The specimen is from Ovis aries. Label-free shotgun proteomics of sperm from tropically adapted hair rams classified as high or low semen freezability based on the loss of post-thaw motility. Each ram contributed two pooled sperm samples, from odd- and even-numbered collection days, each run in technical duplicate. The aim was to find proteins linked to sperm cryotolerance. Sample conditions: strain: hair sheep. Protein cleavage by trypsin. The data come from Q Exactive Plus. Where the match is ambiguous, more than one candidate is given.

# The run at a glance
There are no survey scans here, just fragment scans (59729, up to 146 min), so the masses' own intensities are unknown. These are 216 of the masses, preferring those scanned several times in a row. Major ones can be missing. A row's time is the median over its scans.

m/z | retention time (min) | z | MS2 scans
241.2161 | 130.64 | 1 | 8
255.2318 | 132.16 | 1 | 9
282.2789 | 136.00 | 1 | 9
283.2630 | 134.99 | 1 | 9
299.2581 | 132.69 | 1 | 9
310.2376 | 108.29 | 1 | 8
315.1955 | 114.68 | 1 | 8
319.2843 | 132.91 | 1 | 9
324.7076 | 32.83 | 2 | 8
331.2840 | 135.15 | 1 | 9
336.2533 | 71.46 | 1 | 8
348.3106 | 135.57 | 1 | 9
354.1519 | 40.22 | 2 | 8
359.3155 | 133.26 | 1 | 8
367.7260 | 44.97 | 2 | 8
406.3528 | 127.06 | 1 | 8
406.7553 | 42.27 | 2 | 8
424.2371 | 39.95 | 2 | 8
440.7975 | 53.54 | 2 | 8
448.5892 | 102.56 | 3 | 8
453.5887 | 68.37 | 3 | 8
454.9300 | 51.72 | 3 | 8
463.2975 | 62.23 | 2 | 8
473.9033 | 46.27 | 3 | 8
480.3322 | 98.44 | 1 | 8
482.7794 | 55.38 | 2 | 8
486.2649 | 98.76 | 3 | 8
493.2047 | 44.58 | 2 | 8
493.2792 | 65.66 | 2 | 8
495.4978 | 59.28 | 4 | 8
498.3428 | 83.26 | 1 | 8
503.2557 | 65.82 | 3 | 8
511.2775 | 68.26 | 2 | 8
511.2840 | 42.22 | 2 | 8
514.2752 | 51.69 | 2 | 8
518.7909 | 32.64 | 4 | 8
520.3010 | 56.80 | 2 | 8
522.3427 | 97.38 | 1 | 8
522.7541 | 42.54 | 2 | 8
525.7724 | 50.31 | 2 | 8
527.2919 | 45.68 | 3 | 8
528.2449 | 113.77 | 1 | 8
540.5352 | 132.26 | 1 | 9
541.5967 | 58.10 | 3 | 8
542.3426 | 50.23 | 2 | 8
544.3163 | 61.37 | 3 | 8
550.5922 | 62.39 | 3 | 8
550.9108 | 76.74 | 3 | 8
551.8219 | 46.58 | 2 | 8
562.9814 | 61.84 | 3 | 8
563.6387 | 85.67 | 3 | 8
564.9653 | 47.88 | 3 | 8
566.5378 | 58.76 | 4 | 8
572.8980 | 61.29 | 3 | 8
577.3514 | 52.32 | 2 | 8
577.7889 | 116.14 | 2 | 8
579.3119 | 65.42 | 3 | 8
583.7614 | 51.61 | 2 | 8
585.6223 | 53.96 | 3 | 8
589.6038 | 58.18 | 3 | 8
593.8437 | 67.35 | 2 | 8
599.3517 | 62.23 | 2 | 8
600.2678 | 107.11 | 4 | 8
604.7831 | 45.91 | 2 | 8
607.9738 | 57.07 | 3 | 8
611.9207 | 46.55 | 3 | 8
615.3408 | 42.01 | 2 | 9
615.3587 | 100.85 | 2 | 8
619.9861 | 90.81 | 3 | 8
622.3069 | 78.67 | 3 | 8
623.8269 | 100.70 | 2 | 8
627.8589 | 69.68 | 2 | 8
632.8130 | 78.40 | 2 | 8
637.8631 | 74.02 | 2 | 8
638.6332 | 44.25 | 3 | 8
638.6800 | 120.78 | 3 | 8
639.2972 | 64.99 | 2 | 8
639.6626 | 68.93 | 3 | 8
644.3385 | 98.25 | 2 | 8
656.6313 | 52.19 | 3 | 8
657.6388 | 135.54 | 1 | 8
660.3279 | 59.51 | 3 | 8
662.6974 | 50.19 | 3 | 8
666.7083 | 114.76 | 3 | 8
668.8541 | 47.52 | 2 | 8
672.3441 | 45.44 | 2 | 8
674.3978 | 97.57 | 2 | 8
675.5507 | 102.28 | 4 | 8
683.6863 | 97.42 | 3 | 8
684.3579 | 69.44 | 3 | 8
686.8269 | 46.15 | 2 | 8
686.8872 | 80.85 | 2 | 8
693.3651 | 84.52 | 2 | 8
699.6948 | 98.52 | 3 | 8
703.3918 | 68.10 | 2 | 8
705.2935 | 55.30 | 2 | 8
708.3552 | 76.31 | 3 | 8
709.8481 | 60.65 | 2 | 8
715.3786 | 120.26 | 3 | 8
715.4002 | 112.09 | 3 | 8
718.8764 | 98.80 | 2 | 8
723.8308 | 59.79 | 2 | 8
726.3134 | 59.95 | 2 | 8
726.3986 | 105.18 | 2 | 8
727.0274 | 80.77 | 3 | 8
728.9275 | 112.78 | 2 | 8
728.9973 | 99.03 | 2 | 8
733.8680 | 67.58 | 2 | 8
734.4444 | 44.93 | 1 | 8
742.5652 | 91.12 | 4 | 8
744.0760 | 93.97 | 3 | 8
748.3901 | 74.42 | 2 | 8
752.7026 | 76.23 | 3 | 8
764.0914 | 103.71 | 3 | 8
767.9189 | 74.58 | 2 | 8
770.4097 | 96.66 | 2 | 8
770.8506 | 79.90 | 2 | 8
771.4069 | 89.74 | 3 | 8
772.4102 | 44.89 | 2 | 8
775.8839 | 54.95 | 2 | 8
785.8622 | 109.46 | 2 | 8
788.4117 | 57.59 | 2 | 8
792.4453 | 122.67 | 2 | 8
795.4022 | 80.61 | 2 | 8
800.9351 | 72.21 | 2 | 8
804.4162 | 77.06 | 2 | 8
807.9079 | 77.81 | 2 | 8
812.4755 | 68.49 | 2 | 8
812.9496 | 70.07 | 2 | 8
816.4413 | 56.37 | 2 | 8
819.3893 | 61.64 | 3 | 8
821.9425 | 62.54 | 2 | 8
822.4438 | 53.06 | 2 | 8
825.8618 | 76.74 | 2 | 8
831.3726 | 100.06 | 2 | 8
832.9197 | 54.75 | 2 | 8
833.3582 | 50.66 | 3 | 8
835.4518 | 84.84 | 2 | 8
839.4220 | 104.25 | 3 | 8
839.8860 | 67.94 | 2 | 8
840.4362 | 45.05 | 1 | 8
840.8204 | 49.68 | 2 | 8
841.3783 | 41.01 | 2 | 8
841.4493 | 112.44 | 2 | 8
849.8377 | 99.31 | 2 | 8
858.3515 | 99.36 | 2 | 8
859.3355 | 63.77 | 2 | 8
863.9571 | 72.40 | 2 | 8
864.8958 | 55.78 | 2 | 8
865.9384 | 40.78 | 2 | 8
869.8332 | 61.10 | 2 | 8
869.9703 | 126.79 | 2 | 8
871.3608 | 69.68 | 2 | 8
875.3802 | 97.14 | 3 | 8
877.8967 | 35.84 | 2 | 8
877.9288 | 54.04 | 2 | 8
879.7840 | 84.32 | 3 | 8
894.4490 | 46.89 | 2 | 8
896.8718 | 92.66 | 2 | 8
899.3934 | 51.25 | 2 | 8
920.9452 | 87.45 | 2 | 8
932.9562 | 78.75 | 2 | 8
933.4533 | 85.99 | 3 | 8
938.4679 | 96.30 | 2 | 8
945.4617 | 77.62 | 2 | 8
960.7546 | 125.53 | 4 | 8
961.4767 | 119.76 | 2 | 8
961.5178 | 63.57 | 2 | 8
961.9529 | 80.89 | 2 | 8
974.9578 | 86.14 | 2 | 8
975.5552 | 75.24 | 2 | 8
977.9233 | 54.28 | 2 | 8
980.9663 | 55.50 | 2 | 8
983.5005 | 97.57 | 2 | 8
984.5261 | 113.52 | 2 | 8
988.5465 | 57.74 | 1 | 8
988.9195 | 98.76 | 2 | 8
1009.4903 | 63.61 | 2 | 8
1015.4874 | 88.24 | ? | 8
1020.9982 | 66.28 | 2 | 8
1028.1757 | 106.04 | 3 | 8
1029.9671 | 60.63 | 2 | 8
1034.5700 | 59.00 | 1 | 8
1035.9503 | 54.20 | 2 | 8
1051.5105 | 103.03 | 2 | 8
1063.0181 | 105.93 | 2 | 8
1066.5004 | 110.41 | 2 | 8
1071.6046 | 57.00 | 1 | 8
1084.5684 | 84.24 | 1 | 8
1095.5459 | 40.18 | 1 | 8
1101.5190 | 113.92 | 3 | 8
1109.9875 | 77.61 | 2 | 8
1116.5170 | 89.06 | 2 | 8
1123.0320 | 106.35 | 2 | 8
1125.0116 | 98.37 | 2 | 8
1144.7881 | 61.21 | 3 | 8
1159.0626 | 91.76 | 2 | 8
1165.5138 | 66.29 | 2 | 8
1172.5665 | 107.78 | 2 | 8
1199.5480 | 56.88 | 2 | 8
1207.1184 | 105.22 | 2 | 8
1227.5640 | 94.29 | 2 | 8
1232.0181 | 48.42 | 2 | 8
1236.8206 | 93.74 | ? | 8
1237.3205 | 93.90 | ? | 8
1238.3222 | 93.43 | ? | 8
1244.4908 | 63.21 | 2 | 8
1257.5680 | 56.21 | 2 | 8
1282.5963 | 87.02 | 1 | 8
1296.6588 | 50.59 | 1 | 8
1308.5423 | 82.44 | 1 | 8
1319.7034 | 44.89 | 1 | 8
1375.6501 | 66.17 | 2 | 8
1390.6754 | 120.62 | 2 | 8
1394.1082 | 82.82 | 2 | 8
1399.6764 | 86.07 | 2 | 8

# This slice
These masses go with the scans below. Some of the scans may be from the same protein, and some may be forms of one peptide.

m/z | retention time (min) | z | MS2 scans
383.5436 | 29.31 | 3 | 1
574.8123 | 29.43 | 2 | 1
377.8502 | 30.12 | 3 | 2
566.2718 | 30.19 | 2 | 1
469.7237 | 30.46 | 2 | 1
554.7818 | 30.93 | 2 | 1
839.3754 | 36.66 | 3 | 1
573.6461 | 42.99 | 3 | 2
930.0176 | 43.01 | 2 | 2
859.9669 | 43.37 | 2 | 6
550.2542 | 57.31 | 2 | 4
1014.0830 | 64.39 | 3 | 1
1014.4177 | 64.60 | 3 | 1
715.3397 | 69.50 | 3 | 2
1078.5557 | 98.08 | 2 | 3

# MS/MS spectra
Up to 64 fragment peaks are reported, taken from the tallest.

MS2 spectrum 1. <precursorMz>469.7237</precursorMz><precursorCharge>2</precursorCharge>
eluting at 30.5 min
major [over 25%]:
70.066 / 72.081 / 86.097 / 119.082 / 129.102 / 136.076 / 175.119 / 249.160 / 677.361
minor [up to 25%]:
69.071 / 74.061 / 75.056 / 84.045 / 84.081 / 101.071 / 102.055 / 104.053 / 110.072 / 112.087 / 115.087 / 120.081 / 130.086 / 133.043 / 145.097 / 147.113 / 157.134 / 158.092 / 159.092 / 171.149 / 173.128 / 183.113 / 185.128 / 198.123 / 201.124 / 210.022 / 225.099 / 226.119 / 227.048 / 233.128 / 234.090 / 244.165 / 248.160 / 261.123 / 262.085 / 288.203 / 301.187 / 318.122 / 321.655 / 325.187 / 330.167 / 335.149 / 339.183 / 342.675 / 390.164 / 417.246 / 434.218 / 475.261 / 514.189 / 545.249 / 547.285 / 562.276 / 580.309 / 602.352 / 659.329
Likeliest peptide: TC[Carbamidomethyl]PYEIR
Confidence in the match: 99%
What each peak is:
P immonium: 70.066
a1+: 74.061
E-H2O immonium: 84.045
L/I immonium: 86.097
E immonium: 102.055
R-NH3 immonium: 112.087
C(cam) immonium: 133.043
Y immonium: 136.076
y1-NH3+: 158.092
y1+: 175.119
internal PY-CO: 233.128
a2+: 234.090
internal PY: 261.123
b2+: 262.085
y2+: 288.203
y5++: 339.183
internal PYE: 390.164
y3+: 417.246
y4+: 580.309
y5+: 677.361

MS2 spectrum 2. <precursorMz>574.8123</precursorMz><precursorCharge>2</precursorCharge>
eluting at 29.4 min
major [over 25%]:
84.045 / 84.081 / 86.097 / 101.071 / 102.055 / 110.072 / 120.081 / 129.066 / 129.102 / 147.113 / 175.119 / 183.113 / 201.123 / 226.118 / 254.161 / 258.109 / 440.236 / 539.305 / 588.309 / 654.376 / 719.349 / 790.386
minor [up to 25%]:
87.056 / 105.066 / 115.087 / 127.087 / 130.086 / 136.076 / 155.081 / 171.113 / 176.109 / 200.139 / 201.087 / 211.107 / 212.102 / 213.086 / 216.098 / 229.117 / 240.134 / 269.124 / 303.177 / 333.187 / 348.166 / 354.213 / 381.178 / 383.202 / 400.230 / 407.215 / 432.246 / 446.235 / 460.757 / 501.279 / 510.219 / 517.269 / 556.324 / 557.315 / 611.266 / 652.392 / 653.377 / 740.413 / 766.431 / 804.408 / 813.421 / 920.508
Likeliest peptide: EVGPNIVHQR
Confidence in the match: 99%
What each peak is:
E-H2O immonium: 84.045
L/I immonium: 86.097
N immonium: 87.056
Q immonium: 101.071
a1+: 102.055
H immonium: 110.072
y1+: 175.119
a2+: 201.123
b2-H2O+: 211.107
b2+: 229.117
internal GPN: 269.124
y2+: 303.177
y7++: 432.246
y3+: 440.236
y8++: 460.757
y4+: 539.305
y5+: 652.392
y6+: 766.431
y8+: 920.508
Looks chimeric with: TPPGEEVAEPQAAGGGQK, 3+, precursor 574.95. Ions: y1+ 147.113, y5+ 446.235, y6+ 517.269, y7+ 588.309, b6+ 611.266, y9+ 813.421

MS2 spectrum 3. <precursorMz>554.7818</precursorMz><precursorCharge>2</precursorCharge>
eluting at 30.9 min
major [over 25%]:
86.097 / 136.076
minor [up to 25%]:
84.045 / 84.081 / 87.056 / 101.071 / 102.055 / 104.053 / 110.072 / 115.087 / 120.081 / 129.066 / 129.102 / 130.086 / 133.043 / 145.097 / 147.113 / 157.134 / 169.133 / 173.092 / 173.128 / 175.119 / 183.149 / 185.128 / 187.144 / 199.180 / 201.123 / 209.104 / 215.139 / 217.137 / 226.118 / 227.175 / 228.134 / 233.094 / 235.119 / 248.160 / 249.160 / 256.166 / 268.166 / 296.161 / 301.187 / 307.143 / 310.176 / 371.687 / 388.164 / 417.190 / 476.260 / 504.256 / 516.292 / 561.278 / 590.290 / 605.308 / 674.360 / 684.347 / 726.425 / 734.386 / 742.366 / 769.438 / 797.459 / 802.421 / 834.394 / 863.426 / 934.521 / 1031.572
Likeliest peptide: [Gln->pyro-Glu]-QALAHGLQC[Carbamidomethyl]K
Confidence in the match: 99%
What each peak is:
a1+: 84.045
K-NH3 immonium: 84.081
L/I immonium: 86.097
Q immonium: 101.071
H immonium: 110.072
y1-H2O+: 129.102
y1-NH3+: 130.086
C(cam) immonium: 133.043
y1+: 147.113
internal AL-CO: 157.134
internal AL: 185.128
internal AH: 209.104
internal ALA: 256.166
a3+: 268.166
b3+: 296.161
y2+: 307.143
y6++: 371.687
y3-H2O+: 417.190
a5+: 476.260
b5+: 504.256
b6+: 561.278
y5+: 605.308
b7+: 674.360
y6+: 742.366
b8+: 802.421

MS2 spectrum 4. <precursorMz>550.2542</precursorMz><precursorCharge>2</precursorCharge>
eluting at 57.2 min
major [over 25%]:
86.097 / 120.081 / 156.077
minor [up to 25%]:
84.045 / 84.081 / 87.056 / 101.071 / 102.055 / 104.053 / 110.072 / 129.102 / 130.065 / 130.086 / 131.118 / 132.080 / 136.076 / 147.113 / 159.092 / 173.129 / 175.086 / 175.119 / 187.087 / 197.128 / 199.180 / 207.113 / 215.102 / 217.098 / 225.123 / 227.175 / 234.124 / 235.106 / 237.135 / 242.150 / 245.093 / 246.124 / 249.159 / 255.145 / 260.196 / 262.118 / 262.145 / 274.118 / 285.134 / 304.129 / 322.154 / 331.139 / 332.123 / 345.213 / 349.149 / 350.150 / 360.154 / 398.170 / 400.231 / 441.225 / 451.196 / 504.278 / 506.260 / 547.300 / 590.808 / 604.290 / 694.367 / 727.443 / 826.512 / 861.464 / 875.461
Likeliest peptide: FNSFYWVH
Confidence in the match: 99%
What each peak is:
N immonium: 87.056
H immonium: 110.072
F immonium: 120.081
Y immonium: 136.076
y1+: 156.077
W immonium: 159.092
internal SF-CO: 207.113
internal SF-H2O: 217.098
a2+: 234.124
internal SF: 235.106
y2-H2O+: 237.135
b2-NH3+: 245.093
y2+: 255.145
b2+: 262.118
internal YW-CO: 322.154
b3-H2O+: 331.139
b3-NH3+: 332.123
b3+: 349.149
internal YW: 350.150
internal SFY: 398.170
y3+: 441.225
y4+: 604.290

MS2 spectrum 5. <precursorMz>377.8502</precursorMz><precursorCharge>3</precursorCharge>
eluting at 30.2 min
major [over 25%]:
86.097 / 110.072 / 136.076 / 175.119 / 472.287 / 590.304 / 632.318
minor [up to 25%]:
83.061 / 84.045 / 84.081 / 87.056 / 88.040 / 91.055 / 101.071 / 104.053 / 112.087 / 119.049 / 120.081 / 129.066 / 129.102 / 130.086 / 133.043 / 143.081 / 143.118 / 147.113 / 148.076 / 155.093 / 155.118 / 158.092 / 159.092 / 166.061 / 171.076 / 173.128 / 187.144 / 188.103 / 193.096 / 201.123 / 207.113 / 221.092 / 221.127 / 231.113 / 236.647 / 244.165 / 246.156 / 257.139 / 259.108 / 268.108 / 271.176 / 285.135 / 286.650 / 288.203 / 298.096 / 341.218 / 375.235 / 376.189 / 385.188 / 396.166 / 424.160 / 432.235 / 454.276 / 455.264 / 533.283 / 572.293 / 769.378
Likeliest peptide: NTFHC[Carbamidomethyl]PSLR
Confidence in the match: 99%
What each peak is:
L/I immonium: 86.097
a1+: 87.056
H immonium: 110.072
R-NH3 immonium: 112.087
F immonium: 120.081
C(cam) immonium: 133.043
y1-NH3+: 158.092
internal SL-CO: 173.128
y1+: 175.119
a2+: 188.103
internal SL: 201.123
y4++: 236.647
internal FH-CO: 257.139
y2-NH3+: 271.176
internal FH: 285.135
y2+: 288.203
internal HC[Carbamidomethyl]: 298.096
y3+: 375.235
y6-H2O++: 376.189
y6++: 385.188
y4-H2O+: 454.276
y4-NH3+: 455.264
y4+: 472.287
y5+: 632.318
y6+: 769.378

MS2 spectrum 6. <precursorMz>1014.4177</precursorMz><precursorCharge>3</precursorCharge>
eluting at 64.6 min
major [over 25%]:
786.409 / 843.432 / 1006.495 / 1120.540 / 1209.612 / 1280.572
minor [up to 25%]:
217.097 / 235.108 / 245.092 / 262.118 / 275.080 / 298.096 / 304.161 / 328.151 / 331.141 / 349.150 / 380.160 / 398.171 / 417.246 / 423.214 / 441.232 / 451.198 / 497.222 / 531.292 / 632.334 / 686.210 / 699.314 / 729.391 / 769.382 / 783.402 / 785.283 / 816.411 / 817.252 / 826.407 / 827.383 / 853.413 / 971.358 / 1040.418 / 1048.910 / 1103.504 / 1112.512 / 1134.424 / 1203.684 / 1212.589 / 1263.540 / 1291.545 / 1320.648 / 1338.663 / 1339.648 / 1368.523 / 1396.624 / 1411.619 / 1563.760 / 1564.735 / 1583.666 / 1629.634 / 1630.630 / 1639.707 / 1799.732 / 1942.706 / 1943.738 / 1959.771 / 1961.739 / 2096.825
Likeliest peptide: FNSFYWVHC[Carbamidomethyl]C[Carbamidomethyl]GGNMC[Carbamidomethyl]NYGGPTNLER at M+1
Confidence in the match: 99%
What each peak is:
internal SF-H2O: 217.097
internal SF: 235.108
b2-NH3+: 245.092
b2+: 262.118
internal C[Carbamidomethyl]N: 275.080
internal HC[Carbamidomethyl]: 298.096
y2+: 304.161
b3-H2O+: 331.141
b3+: 349.150
internal SFY-H2O: 380.160
internal SFY: 398.171
y3+: 417.246
internal WVH: 423.214
internal FYW: 497.222
y4+: 531.292
y5+: 632.334
y6+: 729.391
y7-NH3+: 769.382
y7+: 786.409
y8-NH3+: 826.407
y8+: 843.432
y9+: 1006.495
y18++: 1048.910
y10-NH3+: 1103.504
y10+: 1120.540
y11-NH3+: 1263.540
y11+: 1280.572
y12+: 1411.619
b13+: 1629.634
b13+ 13C: 1630.630
y15+: 1639.707
y16+: 1799.732
y17+: 1959.771
y18+: 2096.825

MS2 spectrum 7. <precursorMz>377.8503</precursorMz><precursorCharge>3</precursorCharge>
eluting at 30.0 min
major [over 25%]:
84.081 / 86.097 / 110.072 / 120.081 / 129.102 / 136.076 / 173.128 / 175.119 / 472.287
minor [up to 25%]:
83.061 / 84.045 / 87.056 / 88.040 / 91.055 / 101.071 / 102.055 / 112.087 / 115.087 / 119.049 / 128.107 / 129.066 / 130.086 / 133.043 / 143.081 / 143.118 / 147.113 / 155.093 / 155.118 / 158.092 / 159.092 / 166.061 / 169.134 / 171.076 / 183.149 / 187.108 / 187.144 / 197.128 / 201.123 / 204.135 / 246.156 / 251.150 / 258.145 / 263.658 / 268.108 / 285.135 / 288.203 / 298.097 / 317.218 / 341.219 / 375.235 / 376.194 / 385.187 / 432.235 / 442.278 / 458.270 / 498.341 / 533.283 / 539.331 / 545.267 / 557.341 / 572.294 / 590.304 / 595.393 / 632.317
Same precursor as scan 5 and at about the same time. Recurring here: that scan's y1+, y2+, y3+, y4+, y5+ and y6++.
Likeliest peptide: NTFHC[Carbamidomethyl]PSLR
Confidence in the match: 99%
What each peak is:
L/I immonium: 86.097
a1+: 87.056
H immonium: 110.072
R-NH3 immonium: 112.087
F immonium: 120.081
C(cam) immonium: 133.043
y1-NH3+: 158.092
internal SL-CO: 173.128
y1+: 175.119
internal SL: 201.123
internal FH: 285.135
y2+: 288.203
internal HC[Carbamidomethyl]: 298.097
y3+: 375.235
y6++: 385.187
y4+: 472.287
y5+: 632.317

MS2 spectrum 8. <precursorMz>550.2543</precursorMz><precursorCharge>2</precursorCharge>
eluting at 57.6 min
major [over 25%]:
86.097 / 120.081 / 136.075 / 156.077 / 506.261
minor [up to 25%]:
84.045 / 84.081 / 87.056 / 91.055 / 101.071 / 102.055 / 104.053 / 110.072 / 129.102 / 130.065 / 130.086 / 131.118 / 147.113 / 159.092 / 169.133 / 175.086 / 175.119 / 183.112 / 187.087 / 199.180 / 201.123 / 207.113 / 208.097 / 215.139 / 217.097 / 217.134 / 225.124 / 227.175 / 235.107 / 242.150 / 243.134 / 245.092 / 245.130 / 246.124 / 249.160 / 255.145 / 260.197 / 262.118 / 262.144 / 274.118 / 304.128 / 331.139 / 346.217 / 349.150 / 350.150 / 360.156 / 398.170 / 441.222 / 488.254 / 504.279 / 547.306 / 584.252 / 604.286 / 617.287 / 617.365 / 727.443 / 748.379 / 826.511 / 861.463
Same precursor as scan 4 and at about the same time. Recurring here: that scan's b2+, b3+, y1+, y2+, y3+ and y4+.
Likeliest peptide: FNSFYWVH
Confidence in the match: 99%
What each peak is:
N immonium: 87.056
H immonium: 110.072
F immonium: 120.081
Y immonium: 136.075
y1+: 156.077
W immonium: 159.092
b2-NH3+: 245.092
y2+: 255.145
b2+: 262.118
b3-H2O+: 331.139
b3+: 349.150
internal SFY: 398.170
y3+: 441.222
internal SFYW: 584.252
y4+: 604.286

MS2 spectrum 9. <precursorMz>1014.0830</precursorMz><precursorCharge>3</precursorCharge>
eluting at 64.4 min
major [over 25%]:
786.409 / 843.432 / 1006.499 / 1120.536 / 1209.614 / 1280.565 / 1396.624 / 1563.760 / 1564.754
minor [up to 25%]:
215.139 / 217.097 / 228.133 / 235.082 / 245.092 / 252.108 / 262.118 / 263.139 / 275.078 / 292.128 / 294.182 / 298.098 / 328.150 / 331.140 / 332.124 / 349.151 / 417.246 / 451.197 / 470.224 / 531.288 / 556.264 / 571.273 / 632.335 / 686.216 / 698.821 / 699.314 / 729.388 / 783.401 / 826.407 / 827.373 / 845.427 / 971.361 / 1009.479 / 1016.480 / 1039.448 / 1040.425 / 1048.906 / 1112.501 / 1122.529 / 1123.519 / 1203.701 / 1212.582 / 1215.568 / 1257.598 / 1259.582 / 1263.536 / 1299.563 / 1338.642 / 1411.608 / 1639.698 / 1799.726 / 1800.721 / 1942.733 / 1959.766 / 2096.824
Compared with scan 8, the neutral mass is about 1940.73 Da heavier. The peaks in common include scan 8's b2+ and b3+. Moved by the same mass: scan 8's y1+ to 2096.824 (y18+ here).
Likeliest peptide: FNSFYWVHC[Carbamidomethyl]C[Carbamidomethyl]GGNMC[Carbamidomethyl]NYGGPTNLER
Confidence in the match: 99%
What each peak is:
internal NL: 228.133
b2-NH3+: 245.092
b2+: 262.118
internal C[Carbamidomethyl]N: 275.078
internal HC[Carbamidomethyl]: 298.098
b3-H2O+: 331.140
b3-NH3+: 332.124
b3+: 349.151
y3+: 417.246
y4+: 531.288
y5+: 632.335
y6+: 729.388
y7+: 786.409
y8-NH3+: 826.407
y8+: 843.432
y9+: 1006.499
y18++: 1048.906
y10+: 1120.536
y11-NH3+: 1263.536
y11+: 1280.565
y12+: 1411.608
y15+: 1639.698
y16+: 1799.726
y16+ 13C: 1800.721
y17-NH3+: 1942.733
y17+: 1959.766
y18+: 2096.824

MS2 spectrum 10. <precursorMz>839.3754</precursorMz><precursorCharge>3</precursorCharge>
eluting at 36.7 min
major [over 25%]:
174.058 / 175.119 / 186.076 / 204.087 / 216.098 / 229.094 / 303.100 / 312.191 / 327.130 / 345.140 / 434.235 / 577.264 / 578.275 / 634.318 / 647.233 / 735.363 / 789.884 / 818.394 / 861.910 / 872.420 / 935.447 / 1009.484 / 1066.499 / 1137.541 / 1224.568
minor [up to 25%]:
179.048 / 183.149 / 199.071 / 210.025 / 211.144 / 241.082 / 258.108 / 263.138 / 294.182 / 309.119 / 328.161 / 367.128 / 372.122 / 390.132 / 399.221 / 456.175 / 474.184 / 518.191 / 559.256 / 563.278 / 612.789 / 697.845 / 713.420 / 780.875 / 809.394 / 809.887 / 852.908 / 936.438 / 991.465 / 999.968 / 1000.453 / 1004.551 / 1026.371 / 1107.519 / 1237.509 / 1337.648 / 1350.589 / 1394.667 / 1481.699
Likeliest peptide: [Acetyl]-MESQEFSGPSGLSAGHHTAETSAR
Confidence in the match: 99%
What each peak is:
b1+: 174.058
y1+: 175.119
internal SQ: 216.098
internal QE: 258.108
b2+: 303.100
internal ESQ-H2O: 327.130
internal ESQ: 345.140
b3-H2O+: 372.122
b3+: 390.132
y4+: 434.235
internal ESQE: 474.184
b4+: 518.191
y5+: 563.278
y12++: 612.789
y6+: 634.318
b5+: 647.233
y14++: 697.845
y7+: 735.363
y16-H2O++: 780.875
y16++: 789.884
y17-H2O++: 809.394
y17-NH3++: 809.887
y17++: 818.394
y18-H2O++: 852.908
y18++: 861.910
y8+: 872.420
y19++: 935.447
y9-H2O+: 991.465
y20++: 999.968
y9+: 1009.484
y10+: 1066.499
y22++: 1107.519
y11+: 1137.541
y12+: 1224.568
y13+: 1337.648
y14+: 1394.667
y15+: 1481.699

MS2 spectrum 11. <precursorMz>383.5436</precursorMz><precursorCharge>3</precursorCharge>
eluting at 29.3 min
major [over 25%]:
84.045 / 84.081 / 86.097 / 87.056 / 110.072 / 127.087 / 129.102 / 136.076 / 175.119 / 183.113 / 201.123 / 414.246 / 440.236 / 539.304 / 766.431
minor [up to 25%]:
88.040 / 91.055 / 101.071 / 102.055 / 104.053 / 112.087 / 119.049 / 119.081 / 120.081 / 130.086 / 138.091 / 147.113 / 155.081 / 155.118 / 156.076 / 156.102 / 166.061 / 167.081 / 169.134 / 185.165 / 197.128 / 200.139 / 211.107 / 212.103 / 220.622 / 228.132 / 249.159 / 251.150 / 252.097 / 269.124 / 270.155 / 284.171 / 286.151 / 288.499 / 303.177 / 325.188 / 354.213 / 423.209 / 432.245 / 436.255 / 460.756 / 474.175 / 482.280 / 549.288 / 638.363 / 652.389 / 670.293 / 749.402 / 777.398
Same neutral mass as scan 2, at another charge and at about the same time. Shared peaks include scan 2's y1+, y2+, y3+, y4+, y5+, y6+, y7++ and y8++.
Likeliest peptide: EVGPNIVHQR
Confidence in the match: 99%
What each peak is:
E-H2O immonium: 84.045
L/I immonium: 86.097
N immonium: 87.056
Q immonium: 101.071
a1+: 102.055
H immonium: 110.072
R-NH3 immonium: 112.087
internal GP-CO: 127.087
internal GP: 155.081
y1+: 175.119
a2+: 201.123
b2-H2O+: 211.107
internal PN: 212.103
y3++: 220.622
internal GPN: 269.124
y4++: 270.155
y2-NH3+: 286.151
y7+++: 288.499
y2+: 303.177
internal PNI: 325.188
y3-NH3+: 423.209
y7++: 432.245
y3+: 440.236
y8++: 460.756
y4+: 539.304
y5+: 652.389
y6-NH3+: 749.402
y6+: 766.431

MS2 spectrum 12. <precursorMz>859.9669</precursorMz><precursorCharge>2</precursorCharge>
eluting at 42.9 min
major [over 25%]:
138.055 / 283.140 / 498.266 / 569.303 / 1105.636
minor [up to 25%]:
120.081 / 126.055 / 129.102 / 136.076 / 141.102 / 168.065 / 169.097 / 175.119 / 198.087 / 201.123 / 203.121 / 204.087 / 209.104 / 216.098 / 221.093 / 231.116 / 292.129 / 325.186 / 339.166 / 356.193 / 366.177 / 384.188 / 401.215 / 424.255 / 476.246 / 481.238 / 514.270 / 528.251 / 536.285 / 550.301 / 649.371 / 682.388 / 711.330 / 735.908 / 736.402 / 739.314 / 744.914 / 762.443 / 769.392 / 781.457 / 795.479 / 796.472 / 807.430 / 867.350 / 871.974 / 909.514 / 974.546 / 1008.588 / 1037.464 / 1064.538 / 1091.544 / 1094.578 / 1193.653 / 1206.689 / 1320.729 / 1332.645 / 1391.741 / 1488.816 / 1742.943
Likeliest peptide: MVPANTPVQVIAPPER
Confidence in the match: 99%
What each peak is:
internal PA-CO: 141.102
internal PA: 169.097
y1+: 175.119
internal NT-H2O: 198.087
a2+: 203.121
internal NT: 216.098
b2+: 231.116
internal PAN: 283.140
internal PVQ: 325.186
y3-NH3+: 384.188
y3+: 401.215
internal PVQV: 424.255
y4-NH3+: 481.238
y4+: 498.266
y5+: 569.303
y6+: 682.388
y14-H2O++: 735.908
y14-NH3++: 736.402
y14++: 744.914
y7+: 781.457
y8+: 909.514
y9+: 1008.588
y10+: 1105.636
y11+: 1206.689
y12+: 1320.729
y14+: 1488.816

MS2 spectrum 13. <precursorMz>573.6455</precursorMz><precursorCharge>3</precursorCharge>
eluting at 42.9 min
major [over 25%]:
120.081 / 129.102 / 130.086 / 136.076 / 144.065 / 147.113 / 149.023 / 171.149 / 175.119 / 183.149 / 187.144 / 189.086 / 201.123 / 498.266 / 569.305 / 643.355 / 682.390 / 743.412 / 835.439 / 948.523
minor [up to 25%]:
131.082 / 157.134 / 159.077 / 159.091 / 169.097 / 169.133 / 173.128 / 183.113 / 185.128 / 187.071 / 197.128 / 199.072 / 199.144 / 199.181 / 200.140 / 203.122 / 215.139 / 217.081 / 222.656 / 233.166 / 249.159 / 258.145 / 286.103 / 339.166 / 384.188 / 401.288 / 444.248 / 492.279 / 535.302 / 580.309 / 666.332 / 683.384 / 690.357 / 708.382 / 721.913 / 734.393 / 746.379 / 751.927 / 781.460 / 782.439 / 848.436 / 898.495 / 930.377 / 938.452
Same neutral mass as scan 12, in a different charge state and at about the same time. The peaks in common include scan 12's y1+, y4+, y5+, y6+ and y7+.
Likeliest peptide: MVPANTPVQVIAPPER
Confidence in the match: 90%
What each peak is:
y1+: 175.119
a2+: 203.122
y3-NH3+: 384.188
y4+: 498.266
y5+: 569.305
y6+: 682.390
y7+: 781.460

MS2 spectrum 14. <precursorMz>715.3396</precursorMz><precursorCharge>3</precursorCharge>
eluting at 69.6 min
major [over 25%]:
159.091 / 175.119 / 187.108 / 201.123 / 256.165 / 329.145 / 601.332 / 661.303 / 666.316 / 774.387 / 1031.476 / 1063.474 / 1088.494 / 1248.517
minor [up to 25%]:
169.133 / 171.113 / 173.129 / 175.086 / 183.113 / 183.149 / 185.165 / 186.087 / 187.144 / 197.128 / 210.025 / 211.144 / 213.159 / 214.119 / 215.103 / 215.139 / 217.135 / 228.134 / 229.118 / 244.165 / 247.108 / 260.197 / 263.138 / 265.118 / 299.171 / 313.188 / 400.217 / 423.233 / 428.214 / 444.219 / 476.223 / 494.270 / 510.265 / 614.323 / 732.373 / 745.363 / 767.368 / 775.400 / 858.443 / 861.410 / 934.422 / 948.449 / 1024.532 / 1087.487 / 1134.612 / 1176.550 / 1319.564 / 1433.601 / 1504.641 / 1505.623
Likeliest peptide: DVGGVVLANAC[Carbamidomethyl]GPC[Carbamidomethyl]IGQWDR
Confidence in the match: 99%
What each peak is:
W immonium: 159.091
internal IG: 171.113
y1+: 175.119
internal VL-CO: 185.165
internal AN: 186.087
a2+: 187.108
internal VL: 213.159
internal VGG: 214.119
b2+: 215.103
internal GVV: 256.165
internal LAN: 299.171
internal VGGV: 313.188
b4+: 329.145
a5+: 400.217
b5+: 428.214
y3+: 476.223
y5+: 661.303
y6+: 774.387
y7+: 934.422
y8+: 1031.476
y9+: 1088.494
y10+: 1248.517
y11+: 1319.564
y12+: 1433.601
y13+: 1504.641

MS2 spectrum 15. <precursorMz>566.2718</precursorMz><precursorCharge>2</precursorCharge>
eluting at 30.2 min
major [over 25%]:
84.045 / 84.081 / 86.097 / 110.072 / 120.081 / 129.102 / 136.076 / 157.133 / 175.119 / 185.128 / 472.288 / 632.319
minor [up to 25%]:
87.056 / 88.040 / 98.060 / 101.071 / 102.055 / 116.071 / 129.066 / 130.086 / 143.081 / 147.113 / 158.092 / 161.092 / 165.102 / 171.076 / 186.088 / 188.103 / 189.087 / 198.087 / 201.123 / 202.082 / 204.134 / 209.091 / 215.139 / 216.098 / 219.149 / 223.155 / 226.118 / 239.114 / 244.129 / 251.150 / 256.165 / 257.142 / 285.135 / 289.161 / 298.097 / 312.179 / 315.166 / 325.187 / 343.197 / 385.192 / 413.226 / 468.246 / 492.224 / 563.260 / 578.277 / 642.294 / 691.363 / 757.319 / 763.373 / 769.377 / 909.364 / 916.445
The same neutral mass as scan 7, at another charge and at about the same time. Shared peaks include that scan's y1+, y4+, y5+ and y6++.
Likeliest peptide: NTFHC[Carbamidomethyl]PSLR
Confidence in the match: 99%
What each peak is:
L/I immonium: 86.097
a1+: 87.056
H immonium: 110.072
F immonium: 120.081
y1-NH3+: 158.092
y1+: 175.119
a2+: 188.103
b2-H2O+: 198.087
internal SL: 201.123
b2+: 216.098
internal FH-CO: 257.142
internal FH: 285.135
internal HC[Carbamidomethyl]: 298.097
y6++: 385.192
y4+: 472.288
y5+: 632.319
y6+: 769.377
y7+: 916.445
Looks chimeric with: DKVFQGNFDNDTHR, 3+, precursor 564.93. Ions: b2+ 244.129, y2+ 312.179, b3+ 343.197, y3+ 413.226, y5+ 642.294, y6+ 757.319

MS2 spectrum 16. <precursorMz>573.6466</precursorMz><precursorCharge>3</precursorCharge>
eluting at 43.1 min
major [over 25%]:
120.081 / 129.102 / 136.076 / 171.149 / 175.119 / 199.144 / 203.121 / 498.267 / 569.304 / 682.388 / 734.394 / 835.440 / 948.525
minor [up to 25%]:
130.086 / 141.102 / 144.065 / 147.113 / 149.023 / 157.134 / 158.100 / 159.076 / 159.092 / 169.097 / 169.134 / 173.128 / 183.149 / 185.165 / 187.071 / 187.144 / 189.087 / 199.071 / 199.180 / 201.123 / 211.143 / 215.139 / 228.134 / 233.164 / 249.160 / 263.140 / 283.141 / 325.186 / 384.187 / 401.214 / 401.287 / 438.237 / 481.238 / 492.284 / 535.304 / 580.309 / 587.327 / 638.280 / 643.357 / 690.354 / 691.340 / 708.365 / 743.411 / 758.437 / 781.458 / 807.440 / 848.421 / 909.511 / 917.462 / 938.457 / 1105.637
The same neutral mass as scan 12, in a different charge state and at about the same time. Shared peaks include scan 12's y1+, y3+, y4+, y5+, y6+, y7+, y8+ and y10+.
Likeliest peptide: MVPANTPVQVIAPPER
Confidence in the match: 99%
What each peak is:
y1+: 175.119
a2+: 203.121
internal PAN: 283.141
internal PVQ: 325.186
y3-NH3+: 384.187
y3+: 401.214
y4-NH3+: 481.238
y4+: 498.267
y5+: 569.304
internal PANTPV: 580.309
y6+: 682.388
y7+: 781.458
y8+: 909.511
y10+: 1105.637

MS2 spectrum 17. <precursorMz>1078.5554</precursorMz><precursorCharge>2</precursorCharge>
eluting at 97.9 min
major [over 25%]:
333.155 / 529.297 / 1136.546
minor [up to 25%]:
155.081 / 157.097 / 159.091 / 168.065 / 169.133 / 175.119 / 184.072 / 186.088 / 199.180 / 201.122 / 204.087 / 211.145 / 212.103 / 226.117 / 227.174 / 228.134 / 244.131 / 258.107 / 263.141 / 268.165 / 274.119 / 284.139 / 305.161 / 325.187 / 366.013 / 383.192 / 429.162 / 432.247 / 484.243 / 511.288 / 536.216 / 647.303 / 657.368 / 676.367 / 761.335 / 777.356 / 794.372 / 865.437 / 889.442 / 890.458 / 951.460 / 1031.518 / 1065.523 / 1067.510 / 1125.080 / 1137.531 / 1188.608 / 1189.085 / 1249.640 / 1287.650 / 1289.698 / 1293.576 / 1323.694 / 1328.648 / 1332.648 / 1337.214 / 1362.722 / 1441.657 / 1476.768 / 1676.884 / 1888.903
Likeliest peptide: NAFFSNIILAGGSTSFPGLDK
Confidence in the match: 99%
What each peak is:
internal PG: 155.081
b2+: 186.088
internal II-CO: 199.180
internal II: 227.174
internal NI: 228.134
y2-H2O+: 244.131
internal PGL: 268.165
a3+: 305.161
b3+: 333.155
internal PGLD: 383.192
y4+: 432.247
y5-H2O+: 511.288
y5+: 529.297
y6+: 676.367
b7-NH3+: 777.356
b7+: 794.372
b8-H2O+: 889.442
y11+: 1065.523
y12+: 1136.546
b12-NH3+: 1188.608
y13+: 1249.640
y14+: 1362.722
y17+: 1676.884

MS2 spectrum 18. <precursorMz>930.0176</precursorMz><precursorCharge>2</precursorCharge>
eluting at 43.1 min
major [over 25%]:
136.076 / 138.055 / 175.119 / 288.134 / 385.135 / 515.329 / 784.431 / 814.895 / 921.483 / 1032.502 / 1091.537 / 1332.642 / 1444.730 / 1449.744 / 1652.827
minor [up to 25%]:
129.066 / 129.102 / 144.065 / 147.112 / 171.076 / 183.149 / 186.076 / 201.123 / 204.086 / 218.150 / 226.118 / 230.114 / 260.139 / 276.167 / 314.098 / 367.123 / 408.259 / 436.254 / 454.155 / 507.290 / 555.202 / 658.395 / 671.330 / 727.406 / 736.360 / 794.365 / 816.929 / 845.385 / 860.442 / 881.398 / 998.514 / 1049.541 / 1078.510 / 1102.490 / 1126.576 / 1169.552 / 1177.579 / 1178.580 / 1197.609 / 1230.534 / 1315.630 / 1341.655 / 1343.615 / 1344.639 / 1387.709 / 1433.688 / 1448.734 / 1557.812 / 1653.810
Likeliest peptide: LIPAGPIAQGTTTSAYVAK
Confidence in the match: 90%
What each peak is:
y1-H2O+: 129.102
Y immonium: 136.076
y1+: 147.112
y2-NH3+: 201.123
y2+: 218.150
y17++: 816.929
y10+: 998.514
y11+: 1126.576
y12+: 1197.609

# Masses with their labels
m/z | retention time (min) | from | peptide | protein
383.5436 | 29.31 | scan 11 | EVGPNIVHQR | ACTRT3
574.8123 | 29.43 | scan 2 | EVGPNIVHQR | ACTRT3
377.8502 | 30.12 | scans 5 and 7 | NTFHC[Carbamidomethyl]PSLR | GML
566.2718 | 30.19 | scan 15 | NTFHC[Carbamidomethyl]PSLR | GML
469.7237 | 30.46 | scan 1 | TC[Carbamidomethyl]PYEIR | GML
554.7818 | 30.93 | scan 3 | [Gln->pyro-Glu]-QALAHGLQC[Carbamidomethyl]K | ACO2
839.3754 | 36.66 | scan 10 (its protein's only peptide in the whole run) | [Acetyl]-MESQEFSGPSGLSAGHHTAETSAR | Testicular haploid expressed gene protein-like (A0A836A4J3) (rests on one peptide)
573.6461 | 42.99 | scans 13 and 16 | MVPANTPVQVIAPPER | ACTRT3
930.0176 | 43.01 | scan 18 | LIPAGPIAQGTTTSAYVAK | PDE10A
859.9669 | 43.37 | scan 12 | MVPANTPVQVIAPPER | ACTRT3
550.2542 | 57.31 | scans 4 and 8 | FNSFYWVH | GML
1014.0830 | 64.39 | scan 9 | FNSFYWVHC[Carbamidomethyl]C[Carbamidomethyl]GGNMC[Carbamidomethyl]NYGGPTNLER | GML
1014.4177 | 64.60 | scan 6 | FNSFYWVHC[Carbamidomethyl]C[Carbamidomethyl]GGNMC[Carbamidomethyl]NYGGPTNLER at M+1 | GML
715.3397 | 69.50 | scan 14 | DVGGVVLANAC[Carbamidomethyl]GPC[Carbamidomethyl]IGQWDR | ACO2
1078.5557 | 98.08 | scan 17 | NAFFSNIILAGGSTSFPGLDK | ACTRT3

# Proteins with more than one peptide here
- Scans 1, 4, 5, 6, 7, 8, 9 and 15: 4 peptides of Uncharacterized protein (GML, A0AC11D844). These scans cover residues 93-108 and 153-177 of its 214 residues.
- Scans 2, 11, 12, 13, 16 and 17: 3 peptides of Actin related protein T3 (ACTRT3, A0AC11DUM1). These scans cover residues 305-325, 334-349 and 378-387 of its 389 residues.
- Scans 3 and 14: 2 peptides of Aconitase 2 (ACO2, A0AC11DBY7). These scans cover residues 410-419 and 446-465 of its 788 residues.